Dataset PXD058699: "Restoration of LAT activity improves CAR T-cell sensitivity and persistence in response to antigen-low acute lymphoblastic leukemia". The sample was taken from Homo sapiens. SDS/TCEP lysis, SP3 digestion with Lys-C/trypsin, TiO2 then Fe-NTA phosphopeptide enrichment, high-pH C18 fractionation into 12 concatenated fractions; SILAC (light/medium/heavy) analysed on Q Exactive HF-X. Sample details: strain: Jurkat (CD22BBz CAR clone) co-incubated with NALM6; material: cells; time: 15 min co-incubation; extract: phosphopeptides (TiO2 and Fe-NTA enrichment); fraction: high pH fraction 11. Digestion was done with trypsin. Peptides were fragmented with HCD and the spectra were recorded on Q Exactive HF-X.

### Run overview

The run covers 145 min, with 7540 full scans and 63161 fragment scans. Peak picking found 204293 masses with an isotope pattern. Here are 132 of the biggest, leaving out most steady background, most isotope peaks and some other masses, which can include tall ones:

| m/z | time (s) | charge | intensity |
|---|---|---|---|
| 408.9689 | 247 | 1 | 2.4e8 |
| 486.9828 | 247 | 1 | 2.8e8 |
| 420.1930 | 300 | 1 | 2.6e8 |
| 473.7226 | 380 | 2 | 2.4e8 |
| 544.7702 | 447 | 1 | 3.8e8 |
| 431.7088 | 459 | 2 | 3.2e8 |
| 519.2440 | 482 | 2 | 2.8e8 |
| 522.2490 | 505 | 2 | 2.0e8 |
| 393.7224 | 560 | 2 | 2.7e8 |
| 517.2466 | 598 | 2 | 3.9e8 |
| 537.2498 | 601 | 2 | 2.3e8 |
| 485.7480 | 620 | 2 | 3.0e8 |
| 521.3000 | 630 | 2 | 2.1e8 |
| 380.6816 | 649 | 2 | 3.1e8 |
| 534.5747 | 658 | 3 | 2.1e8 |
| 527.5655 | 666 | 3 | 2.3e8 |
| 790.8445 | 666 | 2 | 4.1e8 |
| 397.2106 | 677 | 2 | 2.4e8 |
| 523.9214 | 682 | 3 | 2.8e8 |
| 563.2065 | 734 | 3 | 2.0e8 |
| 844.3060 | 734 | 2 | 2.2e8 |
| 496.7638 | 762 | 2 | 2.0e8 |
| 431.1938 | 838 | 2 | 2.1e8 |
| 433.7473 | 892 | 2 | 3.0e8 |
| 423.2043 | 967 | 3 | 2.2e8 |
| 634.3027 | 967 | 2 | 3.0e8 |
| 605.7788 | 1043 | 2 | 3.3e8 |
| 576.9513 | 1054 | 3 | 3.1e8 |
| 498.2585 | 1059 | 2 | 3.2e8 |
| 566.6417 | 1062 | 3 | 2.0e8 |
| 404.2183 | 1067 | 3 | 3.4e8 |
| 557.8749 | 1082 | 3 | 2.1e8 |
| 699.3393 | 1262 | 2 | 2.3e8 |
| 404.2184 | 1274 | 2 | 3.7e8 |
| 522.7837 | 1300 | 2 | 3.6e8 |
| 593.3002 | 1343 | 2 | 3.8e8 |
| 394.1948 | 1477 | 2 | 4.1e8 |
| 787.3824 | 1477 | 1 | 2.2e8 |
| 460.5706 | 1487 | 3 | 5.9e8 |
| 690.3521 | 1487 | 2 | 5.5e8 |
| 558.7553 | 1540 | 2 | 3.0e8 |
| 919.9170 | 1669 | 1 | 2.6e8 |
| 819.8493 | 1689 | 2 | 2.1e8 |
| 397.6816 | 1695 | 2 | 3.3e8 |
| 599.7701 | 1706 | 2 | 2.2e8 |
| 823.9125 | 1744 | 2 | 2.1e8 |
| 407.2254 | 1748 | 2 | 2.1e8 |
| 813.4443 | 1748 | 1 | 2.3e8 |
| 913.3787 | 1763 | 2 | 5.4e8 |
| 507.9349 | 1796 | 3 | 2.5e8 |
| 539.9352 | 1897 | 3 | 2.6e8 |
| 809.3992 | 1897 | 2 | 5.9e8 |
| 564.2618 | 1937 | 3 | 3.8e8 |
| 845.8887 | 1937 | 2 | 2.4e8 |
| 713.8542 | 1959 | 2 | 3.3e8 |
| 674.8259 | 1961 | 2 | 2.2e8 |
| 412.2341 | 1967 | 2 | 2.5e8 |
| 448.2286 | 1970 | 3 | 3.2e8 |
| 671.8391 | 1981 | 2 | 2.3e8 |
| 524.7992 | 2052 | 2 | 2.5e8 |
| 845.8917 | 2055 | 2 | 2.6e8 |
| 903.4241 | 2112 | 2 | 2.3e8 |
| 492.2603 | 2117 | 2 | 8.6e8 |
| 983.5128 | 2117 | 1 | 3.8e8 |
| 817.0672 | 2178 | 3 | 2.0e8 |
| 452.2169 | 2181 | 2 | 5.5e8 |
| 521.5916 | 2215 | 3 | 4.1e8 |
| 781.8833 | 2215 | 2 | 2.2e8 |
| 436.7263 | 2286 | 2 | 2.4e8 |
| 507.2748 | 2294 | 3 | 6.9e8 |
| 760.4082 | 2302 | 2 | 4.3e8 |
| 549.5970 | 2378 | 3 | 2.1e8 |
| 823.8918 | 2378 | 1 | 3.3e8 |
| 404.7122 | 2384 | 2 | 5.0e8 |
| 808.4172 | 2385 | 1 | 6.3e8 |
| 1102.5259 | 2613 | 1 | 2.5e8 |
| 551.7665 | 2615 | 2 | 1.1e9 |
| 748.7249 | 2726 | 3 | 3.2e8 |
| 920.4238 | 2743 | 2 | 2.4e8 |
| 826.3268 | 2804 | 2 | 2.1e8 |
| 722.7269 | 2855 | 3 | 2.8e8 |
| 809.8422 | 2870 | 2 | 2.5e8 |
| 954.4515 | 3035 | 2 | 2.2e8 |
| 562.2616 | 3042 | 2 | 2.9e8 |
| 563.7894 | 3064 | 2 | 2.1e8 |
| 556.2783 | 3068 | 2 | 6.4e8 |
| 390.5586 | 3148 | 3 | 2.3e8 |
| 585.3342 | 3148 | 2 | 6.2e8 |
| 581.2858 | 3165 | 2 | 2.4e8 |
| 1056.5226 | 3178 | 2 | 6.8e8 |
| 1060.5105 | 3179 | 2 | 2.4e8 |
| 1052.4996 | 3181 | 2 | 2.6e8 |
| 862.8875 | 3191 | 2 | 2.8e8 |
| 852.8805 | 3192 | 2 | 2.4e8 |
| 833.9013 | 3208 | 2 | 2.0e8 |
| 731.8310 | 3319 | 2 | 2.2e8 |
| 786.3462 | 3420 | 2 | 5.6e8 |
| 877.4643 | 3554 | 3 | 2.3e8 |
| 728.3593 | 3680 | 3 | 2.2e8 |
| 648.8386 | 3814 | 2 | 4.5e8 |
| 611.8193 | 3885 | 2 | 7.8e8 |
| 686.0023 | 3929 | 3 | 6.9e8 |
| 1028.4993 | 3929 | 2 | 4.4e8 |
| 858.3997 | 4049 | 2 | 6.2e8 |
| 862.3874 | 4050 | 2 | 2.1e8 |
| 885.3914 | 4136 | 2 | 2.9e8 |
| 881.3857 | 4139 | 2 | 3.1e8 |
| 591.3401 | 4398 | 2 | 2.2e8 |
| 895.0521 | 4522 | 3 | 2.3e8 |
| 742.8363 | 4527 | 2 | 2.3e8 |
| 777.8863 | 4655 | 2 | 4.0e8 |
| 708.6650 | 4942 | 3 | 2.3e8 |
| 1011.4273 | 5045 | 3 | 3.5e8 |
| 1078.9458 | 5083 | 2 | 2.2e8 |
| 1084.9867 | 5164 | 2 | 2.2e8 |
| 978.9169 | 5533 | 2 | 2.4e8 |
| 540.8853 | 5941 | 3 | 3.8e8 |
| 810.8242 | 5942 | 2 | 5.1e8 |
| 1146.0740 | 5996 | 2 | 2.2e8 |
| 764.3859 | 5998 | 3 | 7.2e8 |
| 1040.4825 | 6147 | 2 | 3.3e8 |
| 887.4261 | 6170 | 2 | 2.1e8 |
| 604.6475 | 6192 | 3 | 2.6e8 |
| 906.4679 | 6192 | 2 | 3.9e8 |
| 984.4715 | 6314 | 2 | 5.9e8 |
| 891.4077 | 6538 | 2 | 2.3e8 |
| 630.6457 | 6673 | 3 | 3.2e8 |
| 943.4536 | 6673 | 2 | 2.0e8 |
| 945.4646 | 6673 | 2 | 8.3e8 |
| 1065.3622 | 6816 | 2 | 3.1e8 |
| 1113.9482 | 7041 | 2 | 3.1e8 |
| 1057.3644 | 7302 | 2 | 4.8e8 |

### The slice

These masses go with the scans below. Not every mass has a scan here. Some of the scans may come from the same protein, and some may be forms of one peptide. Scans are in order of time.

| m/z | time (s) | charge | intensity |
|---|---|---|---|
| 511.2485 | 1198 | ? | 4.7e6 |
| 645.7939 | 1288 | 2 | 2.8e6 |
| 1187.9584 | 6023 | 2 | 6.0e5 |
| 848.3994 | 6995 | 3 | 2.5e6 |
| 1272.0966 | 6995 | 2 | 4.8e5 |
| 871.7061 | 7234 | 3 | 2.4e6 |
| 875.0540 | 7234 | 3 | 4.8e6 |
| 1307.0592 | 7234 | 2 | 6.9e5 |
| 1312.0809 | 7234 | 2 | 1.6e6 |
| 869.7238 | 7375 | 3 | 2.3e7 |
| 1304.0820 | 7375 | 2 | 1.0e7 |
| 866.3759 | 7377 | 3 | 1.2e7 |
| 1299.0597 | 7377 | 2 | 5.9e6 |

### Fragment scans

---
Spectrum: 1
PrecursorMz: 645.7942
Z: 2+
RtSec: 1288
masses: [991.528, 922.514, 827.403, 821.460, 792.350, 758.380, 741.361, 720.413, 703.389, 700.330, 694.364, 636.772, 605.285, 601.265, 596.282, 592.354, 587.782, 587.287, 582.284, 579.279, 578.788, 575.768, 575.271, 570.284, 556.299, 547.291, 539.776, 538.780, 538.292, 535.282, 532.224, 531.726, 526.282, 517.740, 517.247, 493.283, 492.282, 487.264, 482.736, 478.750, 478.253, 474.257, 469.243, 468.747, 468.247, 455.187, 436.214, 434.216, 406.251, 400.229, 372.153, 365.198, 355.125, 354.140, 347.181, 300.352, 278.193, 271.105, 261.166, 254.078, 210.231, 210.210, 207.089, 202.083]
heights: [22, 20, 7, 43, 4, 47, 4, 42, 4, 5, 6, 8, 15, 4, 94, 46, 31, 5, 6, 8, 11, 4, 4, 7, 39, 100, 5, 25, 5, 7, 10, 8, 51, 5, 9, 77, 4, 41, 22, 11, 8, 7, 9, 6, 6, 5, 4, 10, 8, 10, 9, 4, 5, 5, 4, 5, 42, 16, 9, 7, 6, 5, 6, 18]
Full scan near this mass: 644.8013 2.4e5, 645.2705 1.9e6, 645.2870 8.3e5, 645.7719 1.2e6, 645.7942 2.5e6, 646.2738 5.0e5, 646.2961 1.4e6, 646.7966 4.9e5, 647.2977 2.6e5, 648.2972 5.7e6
Shortlist:
1) SNS[Phospho]TTQVSQPR[Label:13C(6)], probability 95%
Fragment assignments: b2+ 202.08 | y2-NH3+ 261.17 | b3-H3PO4+ 271.11 | y2+ 278.19 | b4-H3PO4+ 372.15 | y3+ 406.25 | y4+ 493.28 | y5+ 592.35 | b6-H3PO4+ 601.27 | b7-H3PO4+ 700.33 | y6-NH3+ 703.39 | y6+ 720.41 | y7+ 821.46 | y8+ 922.51 | y9-H3PO4+ 991.53

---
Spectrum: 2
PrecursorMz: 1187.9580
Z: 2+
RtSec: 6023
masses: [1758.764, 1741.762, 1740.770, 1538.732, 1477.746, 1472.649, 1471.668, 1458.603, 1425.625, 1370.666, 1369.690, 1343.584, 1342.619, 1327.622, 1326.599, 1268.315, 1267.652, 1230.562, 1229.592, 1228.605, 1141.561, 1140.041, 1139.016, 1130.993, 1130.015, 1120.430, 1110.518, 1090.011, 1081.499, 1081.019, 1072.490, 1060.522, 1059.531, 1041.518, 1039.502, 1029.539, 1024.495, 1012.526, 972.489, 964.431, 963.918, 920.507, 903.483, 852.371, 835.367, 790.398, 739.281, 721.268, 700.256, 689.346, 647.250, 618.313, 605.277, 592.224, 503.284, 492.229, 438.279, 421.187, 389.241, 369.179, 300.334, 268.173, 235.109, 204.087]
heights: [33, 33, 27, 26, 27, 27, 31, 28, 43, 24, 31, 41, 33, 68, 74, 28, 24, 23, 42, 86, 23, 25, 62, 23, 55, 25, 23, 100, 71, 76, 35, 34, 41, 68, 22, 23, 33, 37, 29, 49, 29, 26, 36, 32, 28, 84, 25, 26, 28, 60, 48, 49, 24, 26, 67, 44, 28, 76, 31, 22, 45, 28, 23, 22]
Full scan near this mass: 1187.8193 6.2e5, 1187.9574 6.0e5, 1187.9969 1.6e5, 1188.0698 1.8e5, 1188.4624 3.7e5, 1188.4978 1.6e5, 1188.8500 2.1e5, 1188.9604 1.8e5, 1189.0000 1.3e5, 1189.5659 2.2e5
Shortlist:
1) YAWAS[Phospho]EEDDASS[Phospho]LTADNLEK, probability 85%
2) YAWAS[Phospho]EEDDAS[Phospho]SLTADNLEK, probability 15%
The site of the modification is ambiguous.
Fragment assignments, taking the likeliest candidate: b2+ 235.11 | y3+ 389.24 | b3+ 421.19 | b4+ 492.23 | y4+ 503.28 | y5+ 618.31 | y6+ 689.35 | y7+ 790.40 | y8+ 903.48 | y10-H3PO4+ 1059.53 | b10-H3PO4+ 1120.43 | y12+ 1343.58 | y13+ 1458.60

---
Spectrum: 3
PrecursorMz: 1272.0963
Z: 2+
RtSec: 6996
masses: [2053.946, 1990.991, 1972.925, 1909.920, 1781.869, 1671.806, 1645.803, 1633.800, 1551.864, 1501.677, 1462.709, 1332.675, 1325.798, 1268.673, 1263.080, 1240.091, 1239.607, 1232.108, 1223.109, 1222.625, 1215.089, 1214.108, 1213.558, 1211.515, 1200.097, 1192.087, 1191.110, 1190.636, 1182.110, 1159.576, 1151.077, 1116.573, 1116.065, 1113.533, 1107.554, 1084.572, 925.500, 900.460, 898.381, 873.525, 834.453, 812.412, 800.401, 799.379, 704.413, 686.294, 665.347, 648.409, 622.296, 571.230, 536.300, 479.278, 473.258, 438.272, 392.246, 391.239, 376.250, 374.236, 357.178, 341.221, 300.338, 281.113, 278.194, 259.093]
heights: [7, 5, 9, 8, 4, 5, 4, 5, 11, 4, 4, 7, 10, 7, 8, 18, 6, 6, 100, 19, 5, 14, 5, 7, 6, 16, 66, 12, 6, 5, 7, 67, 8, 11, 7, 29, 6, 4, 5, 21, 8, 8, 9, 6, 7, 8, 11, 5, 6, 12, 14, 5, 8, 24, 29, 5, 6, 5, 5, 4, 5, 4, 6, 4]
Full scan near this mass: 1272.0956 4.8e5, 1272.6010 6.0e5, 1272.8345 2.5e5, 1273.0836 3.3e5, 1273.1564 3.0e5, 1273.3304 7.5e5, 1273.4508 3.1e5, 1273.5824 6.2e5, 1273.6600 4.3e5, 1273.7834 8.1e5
Shortlist:
1) SGS[Phospho]PR[Label:13C(6)]PTEPTDFLM[Oxidation]LFEGSPSGK[Label:2H(4)], probability 90%
2) S[Phospho]GSPR[Label:13C(6)]PTEPTDFLM[Oxidation]LFEGSPSGK[Label:2H(4)], probability 10%
The site of the modification is ambiguous.
Fragment assignments, taking the likeliest candidate: y4-H2O+ 374.24 | y4+ 392.25 | b5-H3PO4+ 473.26 | y5+ 479.28 | y6+ 536.30 | b5+ 571.23 | y7+ 665.35 | b8-H3PO4+ 800.40 | y8+ 812.41 | b8+ 898.38 | y9+ 925.50 | y20-CH4SO++ 1084.57 | y20-H2O++ 1107.55 | b11-H3PO4+ 1113.53 | y20++ 1116.57 | y21-H3PO4++ 1151.08 | b11+ 1211.52 | p-H3PO4++ 1223.11 | p-CH4SO++ 1240.09 | p-H2O++ 1263.08 | y12+ 1332.68 | b15-H3PO4+ 1633.80 | y15+ 1645.80 | b17-H3PO4+ 1909.92 | y18+ 1972.93 | b19-H3PO4+ 2053.95

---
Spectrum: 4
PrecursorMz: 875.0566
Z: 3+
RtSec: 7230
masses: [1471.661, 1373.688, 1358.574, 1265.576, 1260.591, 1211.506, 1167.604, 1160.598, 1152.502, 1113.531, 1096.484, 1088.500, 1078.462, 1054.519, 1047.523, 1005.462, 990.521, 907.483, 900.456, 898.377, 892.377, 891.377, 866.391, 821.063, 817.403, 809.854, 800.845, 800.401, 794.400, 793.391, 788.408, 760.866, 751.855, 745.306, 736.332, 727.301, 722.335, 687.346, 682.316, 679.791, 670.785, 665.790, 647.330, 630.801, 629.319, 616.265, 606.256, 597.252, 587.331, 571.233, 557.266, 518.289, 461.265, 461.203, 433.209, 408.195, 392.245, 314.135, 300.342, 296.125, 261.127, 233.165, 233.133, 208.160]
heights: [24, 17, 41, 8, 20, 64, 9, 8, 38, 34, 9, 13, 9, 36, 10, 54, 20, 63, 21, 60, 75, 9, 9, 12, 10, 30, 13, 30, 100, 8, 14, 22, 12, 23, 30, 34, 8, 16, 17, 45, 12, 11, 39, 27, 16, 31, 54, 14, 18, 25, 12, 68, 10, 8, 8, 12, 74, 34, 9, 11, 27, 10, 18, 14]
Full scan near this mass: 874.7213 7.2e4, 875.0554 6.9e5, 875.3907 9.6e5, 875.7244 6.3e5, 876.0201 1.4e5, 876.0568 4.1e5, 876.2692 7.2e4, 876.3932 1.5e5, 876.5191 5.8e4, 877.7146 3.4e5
Compared with scan 3, the neutral mass is about 79.97 Da heavier. The peaks in common include scan 3's b5+, b8+, b11+ and y4+. Moved by the same mass: scan 3's y6+ to 616.27, y7+ to 745.31, y8+ to 892.38, y9+ to 1005.46.
Shortlist:
1) SGS[Phospho]PR[Label:13C(6)]PTEPTDFLM[Oxidation]LFEGS[Phospho]PSGK[Label:2H(4)], probability 70%
2) S[Phospho]GSPR[Label:13C(6)]PTEPTDFLM[Oxidation]LFEGS[Phospho]PSGK[Label:2H(4)], probability 30%
The site of the modification is ambiguous.
Fragment assignments, taking the likeliest candidate: y2+ 208.16 | int LM[Oxidation]-CO 233.13 | int LM[Oxidation] 261.13 | int PTD-H2O 296.13 | int PTD 314.14 | y4+ 392.25 | int FLM[Oxidation] 408.20 | int PTDF 461.20 | y5-H3PO4+ 461.27 | y6-H3PO4+ 518.29 | b11-H3PO4++ 557.27 | b5+ 571.23 | b11-H2O++ 597.25 | b11++ 606.26 | y6+ 616.27 | b12-H3PO4++ 630.80 | y7-H3PO4+ 647.33 | b12-H2O++ 670.79 | b12++ 679.79 | b13-H3PO4++ 687.35 | y7-H2O+ 727.30 | b13++ 736.33 | y7+ 745.31 | b14-H3PO4++ 760.87 | y8-H3PO4+ 794.40 | b8-H3PO4+ 800.40 | b14-H2O++ 800.85 | b14++ 809.85 | b15-H3PO4++ 817.40 | b15++ 866.39 | y8+ 892.38 | b8+ 898.38 | y9-H3PO4+ 907.48 | y9+ 1005.46 | y10-H3PO4+ 1054.52 | b10-H2O+ 1078.46 | y10-CH4SO+ 1088.50 | b10+ 1096.48 | b11-H3PO4+ 1113.53 | y10+ 1152.50 | y11-H3PO4+ 1167.60 | b11+ 1211.51 | b12-H3PO4+ 1260.59 | y11+ 1265.58 | b12+ 1358.57 | b13-H3PO4+ 1373.69 | b13+ 1471.66

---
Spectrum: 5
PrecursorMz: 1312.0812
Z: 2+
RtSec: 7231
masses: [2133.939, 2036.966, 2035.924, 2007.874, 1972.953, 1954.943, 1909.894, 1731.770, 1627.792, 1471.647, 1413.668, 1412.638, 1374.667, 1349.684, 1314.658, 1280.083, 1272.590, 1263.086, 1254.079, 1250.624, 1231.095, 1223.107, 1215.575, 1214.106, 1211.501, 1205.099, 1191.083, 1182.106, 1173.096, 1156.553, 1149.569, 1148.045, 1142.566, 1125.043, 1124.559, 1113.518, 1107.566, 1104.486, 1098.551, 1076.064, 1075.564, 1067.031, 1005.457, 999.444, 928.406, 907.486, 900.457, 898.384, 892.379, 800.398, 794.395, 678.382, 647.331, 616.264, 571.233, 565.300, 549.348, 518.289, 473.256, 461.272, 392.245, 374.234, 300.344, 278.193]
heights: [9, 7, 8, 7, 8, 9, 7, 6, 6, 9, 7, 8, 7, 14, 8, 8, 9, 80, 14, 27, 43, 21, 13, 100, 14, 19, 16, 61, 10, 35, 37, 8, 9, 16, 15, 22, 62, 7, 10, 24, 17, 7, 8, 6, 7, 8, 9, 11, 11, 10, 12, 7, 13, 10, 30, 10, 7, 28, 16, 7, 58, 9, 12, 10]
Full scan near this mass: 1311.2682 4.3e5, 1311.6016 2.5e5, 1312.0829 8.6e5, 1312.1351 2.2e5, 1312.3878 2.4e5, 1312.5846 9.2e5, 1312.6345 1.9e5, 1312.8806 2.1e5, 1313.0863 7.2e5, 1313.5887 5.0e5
Relative to scan 3, this peptide measures about 79.97 Da heavier. Shared peaks include that scan's b5+, b8+, b11+ and y4+. Shifted by that mass, divided by the ion's charge: that scan's y6+ to 616.26, y8+ to 892.38, y9+ to 1005.46, y12+ to 1412.64, y20++ to 1156.55.
Shortlist:
1) SGS[Phospho]PR[Label:13C(6)]PTEPTDFLM[Oxidation]LFEGS[Phospho]PSGK[Label:2H(4)], probability 70%
2) S[Phospho]GSPR[Label:13C(6)]PTEPTDFLM[Oxidation]LFEGS[Phospho]PSGK[Label:2H(4)], probability 25%
The site of the modification is ambiguous.
Fragment assignments, taking the likeliest candidate: y4-H2O+ 374.23 | y4+ 392.25 | y5-H3PO4+ 461.27 | b5-H3PO4+ 473.26 | y6-H3PO4+ 518.29 | b5+ 571.23 | y6+ 616.26 | y7-H3PO4+ 647.33 | y8-H3PO4+ 794.40 | b8-H3PO4+ 800.40 | y8+ 892.38 | b8+ 898.38 | y9-H3PO4+ 907.49 | y9+ 1005.46 | y20-H3PO4++ 1107.57 | b11-H3PO4+ 1113.52 | y20-NH3++ 1148.05 | y20++ 1156.55 | y21-H3PO4++ 1191.08 | b11+ 1211.50 | p-H3PO4++ 1263.09 | p-CH4SO++ 1280.08 | y12-H3PO4+ 1314.66 | y12+ 1412.64 | b13+ 1471.65 | y15-H3PO4+ 1627.79 | b15+ 1731.77 | b17-H3PO4+ 1909.89 | y18-H3PO4+ 1954.94 | b17+ 2007.87 | y18-NH3+ 2035.92 | b19-H3PO4+ 2133.94

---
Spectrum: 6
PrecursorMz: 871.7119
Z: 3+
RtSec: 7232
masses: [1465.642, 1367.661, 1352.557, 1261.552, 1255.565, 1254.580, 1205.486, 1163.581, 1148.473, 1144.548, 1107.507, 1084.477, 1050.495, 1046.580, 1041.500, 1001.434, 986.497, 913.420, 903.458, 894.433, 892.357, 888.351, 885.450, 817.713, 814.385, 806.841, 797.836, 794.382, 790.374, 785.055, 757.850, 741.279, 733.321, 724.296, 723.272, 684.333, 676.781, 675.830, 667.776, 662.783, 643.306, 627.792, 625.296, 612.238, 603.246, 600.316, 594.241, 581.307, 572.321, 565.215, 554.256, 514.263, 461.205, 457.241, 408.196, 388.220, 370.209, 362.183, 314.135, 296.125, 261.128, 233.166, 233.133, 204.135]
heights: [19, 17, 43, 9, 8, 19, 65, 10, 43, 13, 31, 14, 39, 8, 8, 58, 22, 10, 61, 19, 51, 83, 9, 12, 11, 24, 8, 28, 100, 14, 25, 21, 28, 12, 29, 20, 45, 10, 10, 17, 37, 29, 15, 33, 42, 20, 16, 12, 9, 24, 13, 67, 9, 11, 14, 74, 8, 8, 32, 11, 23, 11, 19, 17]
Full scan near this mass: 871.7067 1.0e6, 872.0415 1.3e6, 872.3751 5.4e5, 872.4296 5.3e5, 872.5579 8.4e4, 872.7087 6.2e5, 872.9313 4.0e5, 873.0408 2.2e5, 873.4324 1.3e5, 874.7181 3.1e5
Shortlist:
1) SGS[Phospho]PRPTEPTDFLM[Oxidation]LFEGS[Phospho]PSGK, probability 60%
2) S[Phospho]GSPRPTEPTDFLM[Oxidation]LFEGS[Phospho]PSGK, probability 25%
3) anything else, probability 15%
The site of the modification is ambiguous.
Fragment assignments, taking the likeliest candidate: y2+ 204.14 | int LM[Oxidation]-CO 233.13 | int LM[Oxidation] 261.13 | int PTD-H2O 296.13 | int PTD 314.14 | y4-H2O+ 370.21 | y4+ 388.22 | int FLM[Oxidation] 408.20 | y5-H3PO4+ 457.24 | int PTDF 461.21 | y6-H3PO4+ 514.26 | b11-H3PO4++ 554.26 | b5+ 565.22 | int PRPTE 581.31 | b11-H2O++ 594.24 | b11++ 603.25 | y6+ 612.24 | b12-H3PO4++ 627.79 | y7-H3PO4+ 643.31 | b12-H2O++ 667.78 | b12++ 676.78 | b13-H3PO4++ 684.33 | y7-H2O+ 723.27 | b13++ 733.32 | y7+ 741.28 | b14-H3PO4++ 757.85 | y8-H3PO4+ 790.37 | b8-H3PO4+ 794.38 | b14-H2O++ 797.84 | b14++ 806.84 | y8+ 888.35 | b8+ 892.36 | y9-H3PO4+ 903.46 | y9+ 1001.43 | y10-H3PO4+ 1050.50 | y10-CH4SO+ 1084.48 | b11-H3PO4+ 1107.51 | y10+ 1148.47 | y11-H3PO4+ 1163.58 | b11+ 1205.49 | b12-H3PO4+ 1254.58 | y11+ 1261.55 | b12+ 1352.56 | b13-H3PO4+ 1367.66 | b13+ 1465.64

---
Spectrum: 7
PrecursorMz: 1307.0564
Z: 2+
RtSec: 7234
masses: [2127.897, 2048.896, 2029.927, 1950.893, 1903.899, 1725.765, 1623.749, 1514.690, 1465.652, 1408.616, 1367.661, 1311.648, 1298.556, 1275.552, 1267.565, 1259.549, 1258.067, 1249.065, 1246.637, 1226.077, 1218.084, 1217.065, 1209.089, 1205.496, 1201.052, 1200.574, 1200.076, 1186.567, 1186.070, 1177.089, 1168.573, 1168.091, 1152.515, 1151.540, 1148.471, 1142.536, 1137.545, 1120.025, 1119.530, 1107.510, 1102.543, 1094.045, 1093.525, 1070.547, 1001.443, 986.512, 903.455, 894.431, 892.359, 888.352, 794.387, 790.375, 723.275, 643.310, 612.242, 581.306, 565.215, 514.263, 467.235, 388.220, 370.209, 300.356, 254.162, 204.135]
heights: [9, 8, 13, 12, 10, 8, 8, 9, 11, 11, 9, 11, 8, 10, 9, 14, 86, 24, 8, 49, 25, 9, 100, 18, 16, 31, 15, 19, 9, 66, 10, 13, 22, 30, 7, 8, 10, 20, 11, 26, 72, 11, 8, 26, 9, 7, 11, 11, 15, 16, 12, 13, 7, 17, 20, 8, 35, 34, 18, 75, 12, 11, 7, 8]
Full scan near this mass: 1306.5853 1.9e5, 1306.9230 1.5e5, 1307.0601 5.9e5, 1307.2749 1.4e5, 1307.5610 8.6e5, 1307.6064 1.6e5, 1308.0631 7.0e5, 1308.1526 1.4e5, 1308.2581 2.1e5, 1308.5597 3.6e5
Shortlist:
1) SGS[Phospho]PRPTEPTDFLM[Oxidation]LFEGS[Phospho]PSGK, probability 90%
2) S[Phospho]GSPRPTEPTDFLM[Oxidation]LFEGS[Phospho]PSGK, probability 5%
The site of the modification is ambiguous.
Fragment assignments, taking the likeliest candidate: y2+ 204.14 | int PR 254.16 | y4-H2O+ 370.21 | y4+ 388.22 | b5-H3PO4+ 467.24 | y6-H3PO4+ 514.26 | b5+ 565.22 | int PRPTE 581.31 | y6+ 612.24 | y7-H3PO4+ 643.31 | y7-H2O+ 723.28 | y8-H3PO4+ 790.38 | b8-H3PO4+ 794.39 | y8+ 888.35 | b8+ 892.36 | y9-H3PO4+ 903.46 | y9+ 1001.44 | y20-H3PO4++ 1102.54 | b11-H3PO4+ 1107.51 | y20-CH4SO++ 1119.53 | y20-CH4SO++ iso1 1120.03 | y20-H2O++ 1142.54 | y10+ 1148.47 | y20++ 1151.54 | b11+ 1205.50 | p-H3PO4++ 1258.07 | p-NH3++ 1298.56 | b13-H3PO4+ 1367.66 | y12+ 1408.62 | b13+ 1465.65 | b14-H3PO4+ 1514.69 | b15+ 1725.77 | b17-H3PO4+ 1903.90 | y18-H3PO4+ 1950.89 | y18+ 2048.90 | b19-H3PO4+ 2127.90

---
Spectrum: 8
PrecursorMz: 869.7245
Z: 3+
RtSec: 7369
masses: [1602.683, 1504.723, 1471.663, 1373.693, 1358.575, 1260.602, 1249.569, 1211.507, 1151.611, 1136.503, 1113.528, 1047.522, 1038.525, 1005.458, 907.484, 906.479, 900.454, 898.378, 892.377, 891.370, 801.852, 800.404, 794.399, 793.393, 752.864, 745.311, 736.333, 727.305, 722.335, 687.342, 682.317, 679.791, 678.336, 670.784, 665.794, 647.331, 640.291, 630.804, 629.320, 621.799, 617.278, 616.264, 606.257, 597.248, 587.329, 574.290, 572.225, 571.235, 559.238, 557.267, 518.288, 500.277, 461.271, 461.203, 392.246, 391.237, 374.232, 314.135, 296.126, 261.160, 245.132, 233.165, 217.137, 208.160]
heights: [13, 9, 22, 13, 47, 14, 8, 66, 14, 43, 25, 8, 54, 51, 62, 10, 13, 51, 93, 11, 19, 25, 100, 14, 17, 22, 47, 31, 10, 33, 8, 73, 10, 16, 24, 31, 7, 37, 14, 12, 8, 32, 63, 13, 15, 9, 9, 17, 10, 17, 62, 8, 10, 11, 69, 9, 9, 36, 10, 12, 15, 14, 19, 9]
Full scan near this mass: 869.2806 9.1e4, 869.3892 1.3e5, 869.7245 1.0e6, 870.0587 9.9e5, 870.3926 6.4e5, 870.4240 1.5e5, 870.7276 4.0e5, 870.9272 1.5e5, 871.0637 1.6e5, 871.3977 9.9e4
Against scan 3, the neutral mass is about 63.97 Da heavier. Recurring here: scan 3's b5+, b8+, b11+ and y4+.
Shortlist:
1) SGS[Phospho]PR[Label:13C(6)]PTEPTDFLMLFEGS[Phospho]PSGK[Label:2H(4)], probability 70%
2) S[Phospho]GSPR[Label:13C(6)]PTEPTDFLMLFEGS[Phospho]PSGK[Label:2H(4)], probability 25%
The site of the modification is ambiguous.
Fragment assignments, taking the likeliest candidate: y2+ 208.16 | int LM-CO 217.14 | int FL-CO 233.17 | int LM 245.13 | int FL 261.16 | int PTD-H2O 296.13 | int PTD 314.14 | y4-H2O+ 374.23 | y4+ 392.25 | int PTDF 461.20 | y5-H3PO4+ 461.27 | y6-H3PO4+ 518.29 | b11-H3PO4++ 557.27 | y5+ 559.24 | b5+ 571.24 | int PTDFL 574.29 | int PR[Label:13C(6)]PTE 587.33 | b11-H2O++ 597.25 | b11++ 606.26 | y6+ 616.26 | b12-H3PO4++ 630.80 | y7-H3PO4+ 647.33 | b12-H2O++ 670.78 | b12++ 679.79 | b13-H3PO4++ 687.34 | y7-H2O+ 727.31 | b13++ 736.33 | y7+ 745.31 | b14-H3PO4++ 752.86 | y8-H3PO4+ 794.40 | b8-H3PO4+ 800.40 | b14++ 801.85 | y8+ 892.38 | b8+ 898.38 | y9-H3PO4+ 907.48 | y9+ 1005.46 | y10-H3PO4+ 1038.53 | b11-H3PO4+ 1113.53 | y10+ 1136.50 | y11-H3PO4+ 1151.61 | b11+ 1211.51 | b12-H3PO4+ 1260.60 | b12+ 1358.58 | b13-H3PO4+ 1373.69 | b13+ 1471.66 | b14-H3PO4+ 1504.72

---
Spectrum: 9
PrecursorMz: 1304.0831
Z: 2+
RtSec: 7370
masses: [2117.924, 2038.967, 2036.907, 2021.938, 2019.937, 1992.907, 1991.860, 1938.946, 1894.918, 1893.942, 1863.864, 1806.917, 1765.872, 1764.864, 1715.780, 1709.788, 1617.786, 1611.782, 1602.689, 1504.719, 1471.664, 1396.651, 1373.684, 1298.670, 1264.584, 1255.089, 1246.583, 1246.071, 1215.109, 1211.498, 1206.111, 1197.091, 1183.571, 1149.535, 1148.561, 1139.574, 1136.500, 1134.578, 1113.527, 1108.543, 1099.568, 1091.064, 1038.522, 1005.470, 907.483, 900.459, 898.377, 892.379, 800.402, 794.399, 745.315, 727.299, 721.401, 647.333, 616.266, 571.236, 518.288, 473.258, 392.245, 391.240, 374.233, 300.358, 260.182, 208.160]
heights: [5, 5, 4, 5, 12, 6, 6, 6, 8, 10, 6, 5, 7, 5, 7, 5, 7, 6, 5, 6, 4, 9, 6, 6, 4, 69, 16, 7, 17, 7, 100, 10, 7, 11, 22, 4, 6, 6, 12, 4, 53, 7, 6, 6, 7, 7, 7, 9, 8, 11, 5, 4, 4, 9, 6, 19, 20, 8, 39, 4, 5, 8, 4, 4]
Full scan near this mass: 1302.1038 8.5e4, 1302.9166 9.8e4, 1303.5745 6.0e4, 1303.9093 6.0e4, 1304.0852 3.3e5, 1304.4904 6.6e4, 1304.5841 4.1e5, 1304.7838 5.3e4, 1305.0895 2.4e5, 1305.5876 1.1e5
Relative to scan 3, this peptide measures about 63.97 Da heavier. Recurring here: scan 3's b5+, b8+, b11+ and y4+. Shifted by that mass, divided by the ion's charge: scan 3's y12+ to 1396.65, y15+ to 1709.79, y18+ to 2036.91, y20++ to 1148.56.
Shortlist:
1) SGS[Phospho]PR[Label:13C(6)]PTEPTDFLMLFEGS[Phospho]PSGK[Label:2H(4)], probability 90%
2) S[Phospho]GSPR[Label:13C(6)]PTEPTDFLMLFEGS[Phospho]PSGK[Label:2H(4)], probability 10%
The site of the modification is ambiguous.
Fragment assignments, taking the likeliest candidate: y2+ 208.16 | int PR[Label:13C(6)] 260.18 | y4-H2O+ 374.23 | y4+ 392.25 | b5-H3PO4+ 473.26 | y6-H3PO4+ 518.29 | b5+ 571.24 | y6+ 616.27 | y7-H3PO4+ 647.33 | y7-H2O+ 727.30 | y7+ 745.32 | y8-H3PO4+ 794.40 | b8-H3PO4+ 800.40 | y8+ 892.38 | b8+ 898.38 | y9-H3PO4+ 907.48 | y9+ 1005.47 | y10-H3PO4+ 1038.52 | y20-H3PO4++ 1099.57 | b11-H3PO4+ 1113.53 | y10+ 1136.50 | y20++ 1148.56 | b11+ 1211.50 | p-H3PO4++ 1255.09 | y12-H3PO4+ 1298.67 | b13-H3PO4+ 1373.68 | y12+ 1396.65 | b13+ 1471.66 | b14-H3PO4+ 1504.72 | b14+ 1602.69 | y15-H3PO4+ 1611.78 | b15-H3PO4+ 1617.79 | y15+ 1709.79 | b15+ 1715.78 | b16-H3PO4+ 1764.86 | b16-H3PO4+ iso1 1765.87 | b17-H3PO4+ 1893.94 | y18-H3PO4+ 1938.95 | b17+ 1991.86 | y18+ 2036.91 | b19-H3PO4+ 2117.92

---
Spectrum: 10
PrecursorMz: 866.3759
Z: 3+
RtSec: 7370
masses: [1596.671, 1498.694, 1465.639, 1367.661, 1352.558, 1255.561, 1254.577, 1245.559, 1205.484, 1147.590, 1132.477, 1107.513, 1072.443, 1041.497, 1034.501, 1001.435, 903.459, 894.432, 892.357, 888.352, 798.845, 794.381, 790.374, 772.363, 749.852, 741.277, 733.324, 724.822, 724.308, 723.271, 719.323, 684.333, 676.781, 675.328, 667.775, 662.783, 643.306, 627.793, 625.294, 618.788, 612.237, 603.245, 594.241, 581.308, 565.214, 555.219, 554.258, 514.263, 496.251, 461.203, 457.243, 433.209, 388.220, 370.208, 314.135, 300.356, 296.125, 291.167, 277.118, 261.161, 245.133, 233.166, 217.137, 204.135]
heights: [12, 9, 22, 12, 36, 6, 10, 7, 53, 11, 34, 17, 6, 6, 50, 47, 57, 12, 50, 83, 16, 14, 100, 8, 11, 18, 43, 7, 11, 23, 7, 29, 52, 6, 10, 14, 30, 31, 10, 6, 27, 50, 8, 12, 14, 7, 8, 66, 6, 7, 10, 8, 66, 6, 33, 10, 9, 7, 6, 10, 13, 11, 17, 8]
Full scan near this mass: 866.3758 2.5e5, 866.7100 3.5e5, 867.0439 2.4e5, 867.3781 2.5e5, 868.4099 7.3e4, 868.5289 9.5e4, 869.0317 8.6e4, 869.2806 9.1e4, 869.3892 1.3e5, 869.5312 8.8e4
Compared with scan 7, this peptide measures about 15.99 Da lighter. The peaks in common include scan 7's b8+, b11+, b13+, y2+, y4+, y6+, y8+ and y9+. Shifted by that mass: scan 7's y10+ to 1132.48.
Shortlist:
1) SGS[Phospho]PRPTEPTDFLMLFEGS[Phospho]PSGK, probability 65%
2) S[Phospho]GSPRPTEPTDFLMLFEGS[Phospho]PSGK, probability 30%
The site of the modification is ambiguous.
Fragment assignments, taking the likeliest candidate: y2+ 204.14 | int LM-CO 217.14 | int FL-CO 233.17 | int LM 245.13 | int FL 261.16 | int FE 277.12 | y3+ 291.17 | int PTD-H2O 296.13 | int PTD 314.14 | y4-H2O+ 370.21 | y4+ 388.22 | y5-H3PO4+ 457.24 | int PTDF 461.20 | y6-H3PO4+ 514.26 | b11-H3PO4++ 554.26 | y5+ 555.22 | b5+ 565.21 | int PRPTE 581.31 | b11-H2O++ 594.24 | b11++ 603.25 | y6+ 612.24 | b12-H3PO4++ 627.79 | y7-H3PO4+ 643.31 | b12-H2O++ 667.78 | b12++ 676.78 | b13-H3PO4++ 684.33 | y7-H2O+ 723.27 | b13++ 733.32 | y7+ 741.28 | b14-H3PO4++ 749.85 | y8-H3PO4+ 790.37 | b8-H3PO4+ 794.38 | b14++ 798.85 | y8+ 888.35 | b8+ 892.36 | y9-H3PO4+ 903.46 | y9+ 1001.44 | y10-H3PO4+ 1034.50 | b10-H2O+ 1072.44 | b11-H3PO4+ 1107.51 | y10+ 1132.48 | y11-H3PO4+ 1147.59 | b11+ 1205.48 | y11+ 1245.56 | b12-H3PO4+ 1254.58 | b12+ 1352.56 | b13-H3PO4+ 1367.66 | b13+ 1465.64 | b14-H3PO4+ 1498.69 | b14+ 1596.67

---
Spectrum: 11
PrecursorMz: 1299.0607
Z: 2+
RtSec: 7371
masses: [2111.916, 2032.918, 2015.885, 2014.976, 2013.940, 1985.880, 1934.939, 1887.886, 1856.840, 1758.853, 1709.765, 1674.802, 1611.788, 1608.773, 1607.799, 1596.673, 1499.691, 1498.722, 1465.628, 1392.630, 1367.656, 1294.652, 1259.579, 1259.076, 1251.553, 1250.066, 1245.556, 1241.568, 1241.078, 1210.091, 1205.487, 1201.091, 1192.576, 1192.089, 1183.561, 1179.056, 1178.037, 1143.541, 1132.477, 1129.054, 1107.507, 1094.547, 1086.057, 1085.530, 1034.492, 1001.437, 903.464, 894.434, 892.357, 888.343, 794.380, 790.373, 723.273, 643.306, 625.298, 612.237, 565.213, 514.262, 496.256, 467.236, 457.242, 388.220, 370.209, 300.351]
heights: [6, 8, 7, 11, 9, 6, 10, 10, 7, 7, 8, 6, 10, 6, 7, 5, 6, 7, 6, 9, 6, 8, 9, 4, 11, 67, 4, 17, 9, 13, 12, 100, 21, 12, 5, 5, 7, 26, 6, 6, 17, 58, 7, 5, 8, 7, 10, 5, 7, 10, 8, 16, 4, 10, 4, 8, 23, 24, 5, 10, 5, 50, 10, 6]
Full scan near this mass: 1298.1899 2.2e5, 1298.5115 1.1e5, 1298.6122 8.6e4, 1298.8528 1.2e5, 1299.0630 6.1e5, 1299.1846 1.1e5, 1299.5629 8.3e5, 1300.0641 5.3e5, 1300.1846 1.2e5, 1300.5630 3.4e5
Against scan 7, this peptide measures about 15.99 Da lighter. The peaks in common include that scan's b5+, b8+, b11+, b13+, y4+, y6+, y8+ and y9+. Shifted by that mass, divided by the ion's charge: that scan's b15+ to 1709.77, y10+ to 1132.48, y12+ to 1392.63, y18+ to 2032.92, y20++ to 1143.54.
Shortlist:
1) SGS[Phospho]PRPTEPTDFLMLFEGS[Phospho]PSGK, probability 95%
Fragment assignments: y4-H2O+ 370.21 | y4+ 388.22 | y5-H3PO4+ 457.24 | b5-H3PO4+ 467.24 | y6-H3PO4+ 514.26 | b5+ 565.21 | y6+ 612.24 | y7-H3PO4+ 643.31 | y7-H2O+ 723.27 | y8-H3PO4+ 790.37 | b8-H3PO4+ 794.38 | y8+ 888.34 | b8+ 892.36 | y9-H3PO4+ 903.46 | y9+ 1001.44 | y10-H3PO4+ 1034.49 | y20-H3PO4++ 1094.55 | b11-H3PO4+ 1107.51 | y10+ 1132.48 | y20++ 1143.54 | y21-H3PO4++ 1178.04 | b11+ 1205.49 | y11+ 1245.56 | p-H3PO4++ 1250.07 | y12-H3PO4+ 1294.65 | b13-H3PO4+ 1367.66 | y12+ 1392.63 | b13+ 1465.63 | b14-H3PO4+ 1498.72 | b14+ 1596.67 | y15-H3PO4+ 1607.80 | b15-H3PO4+ 1611.79 | b15+ 1709.77 | b16-H3PO4+ 1758.85 | b16+ 1856.84 | b17-H3PO4+ 1887.89 | y18-H3PO4+ 1934.94 | b17+ 1985.88 | y18-NH3+ 2015.89 | y18+ 2032.92 | b19-H3PO4+ 2111.92

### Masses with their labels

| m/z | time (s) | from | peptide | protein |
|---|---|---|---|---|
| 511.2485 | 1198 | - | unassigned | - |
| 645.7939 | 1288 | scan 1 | SNS[Phospho]TTQVSQPR[Label:13C(6)] | CEP131 |
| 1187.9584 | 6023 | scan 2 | YAWAS[Phospho]EEDDASS[Phospho]LTADNLEK (site uncertain) | a variant or close relative of CEP131 |
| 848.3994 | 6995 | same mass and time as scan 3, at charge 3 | SGS[Phospho]PR[Label:13C(6)]PTEPTDFLM[Oxidation]LFEGSPSGK[Label:2H(4)] (site uncertain) | CEP131 |
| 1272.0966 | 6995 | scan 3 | SGS[Phospho]PR[Label:13C(6)]PTEPTDFLM[Oxidation]LFEGSPSGK[Label:2H(4)] (site uncertain) | CEP131 |
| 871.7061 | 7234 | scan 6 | SGS[Phospho]PRPTEPTDFLM[Oxidation]LFEGS[Phospho]PSGK (site uncertain) | CEP131 |
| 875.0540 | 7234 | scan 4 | SGS[Phospho]PR[Label:13C(6)]PTEPTDFLM[Oxidation]LFEGS[Phospho]PSGK[Label:2H(4)] (site uncertain) | CEP131 |
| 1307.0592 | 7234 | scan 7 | SGS[Phospho]PRPTEPTDFLM[Oxidation]LFEGS[Phospho]PSGK (site uncertain) | CEP131 |
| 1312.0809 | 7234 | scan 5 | SGS[Phospho]PR[Label:13C(6)]PTEPTDFLM[Oxidation]LFEGS[Phospho]PSGK[Label:2H(4)] (site uncertain) | CEP131 |
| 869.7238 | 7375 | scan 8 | SGS[Phospho]PR[Label:13C(6)]PTEPTDFLMLFEGS[Phospho]PSGK[Label:2H(4)] (site uncertain) | CEP131 |
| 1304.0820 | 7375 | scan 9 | SGS[Phospho]PR[Label:13C(6)]PTEPTDFLMLFEGS[Phospho]PSGK[Label:2H(4)] (site uncertain) | CEP131 |
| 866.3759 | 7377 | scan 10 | SGS[Phospho]PRPTEPTDFLMLFEGS[Phospho]PSGK (site uncertain) | CEP131 |
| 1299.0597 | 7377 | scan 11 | SGS[Phospho]PRPTEPTDFLMLFEGS[Phospho]PSGK | CEP131 |

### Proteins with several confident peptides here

- Scans 1, 2, 3, 4, 5, 6, 7, 8, 9, 10 and 11: 3 peptides of Centrosomal protein of 131 kDa (CEP131, Q9UPN4) or of its close relatives.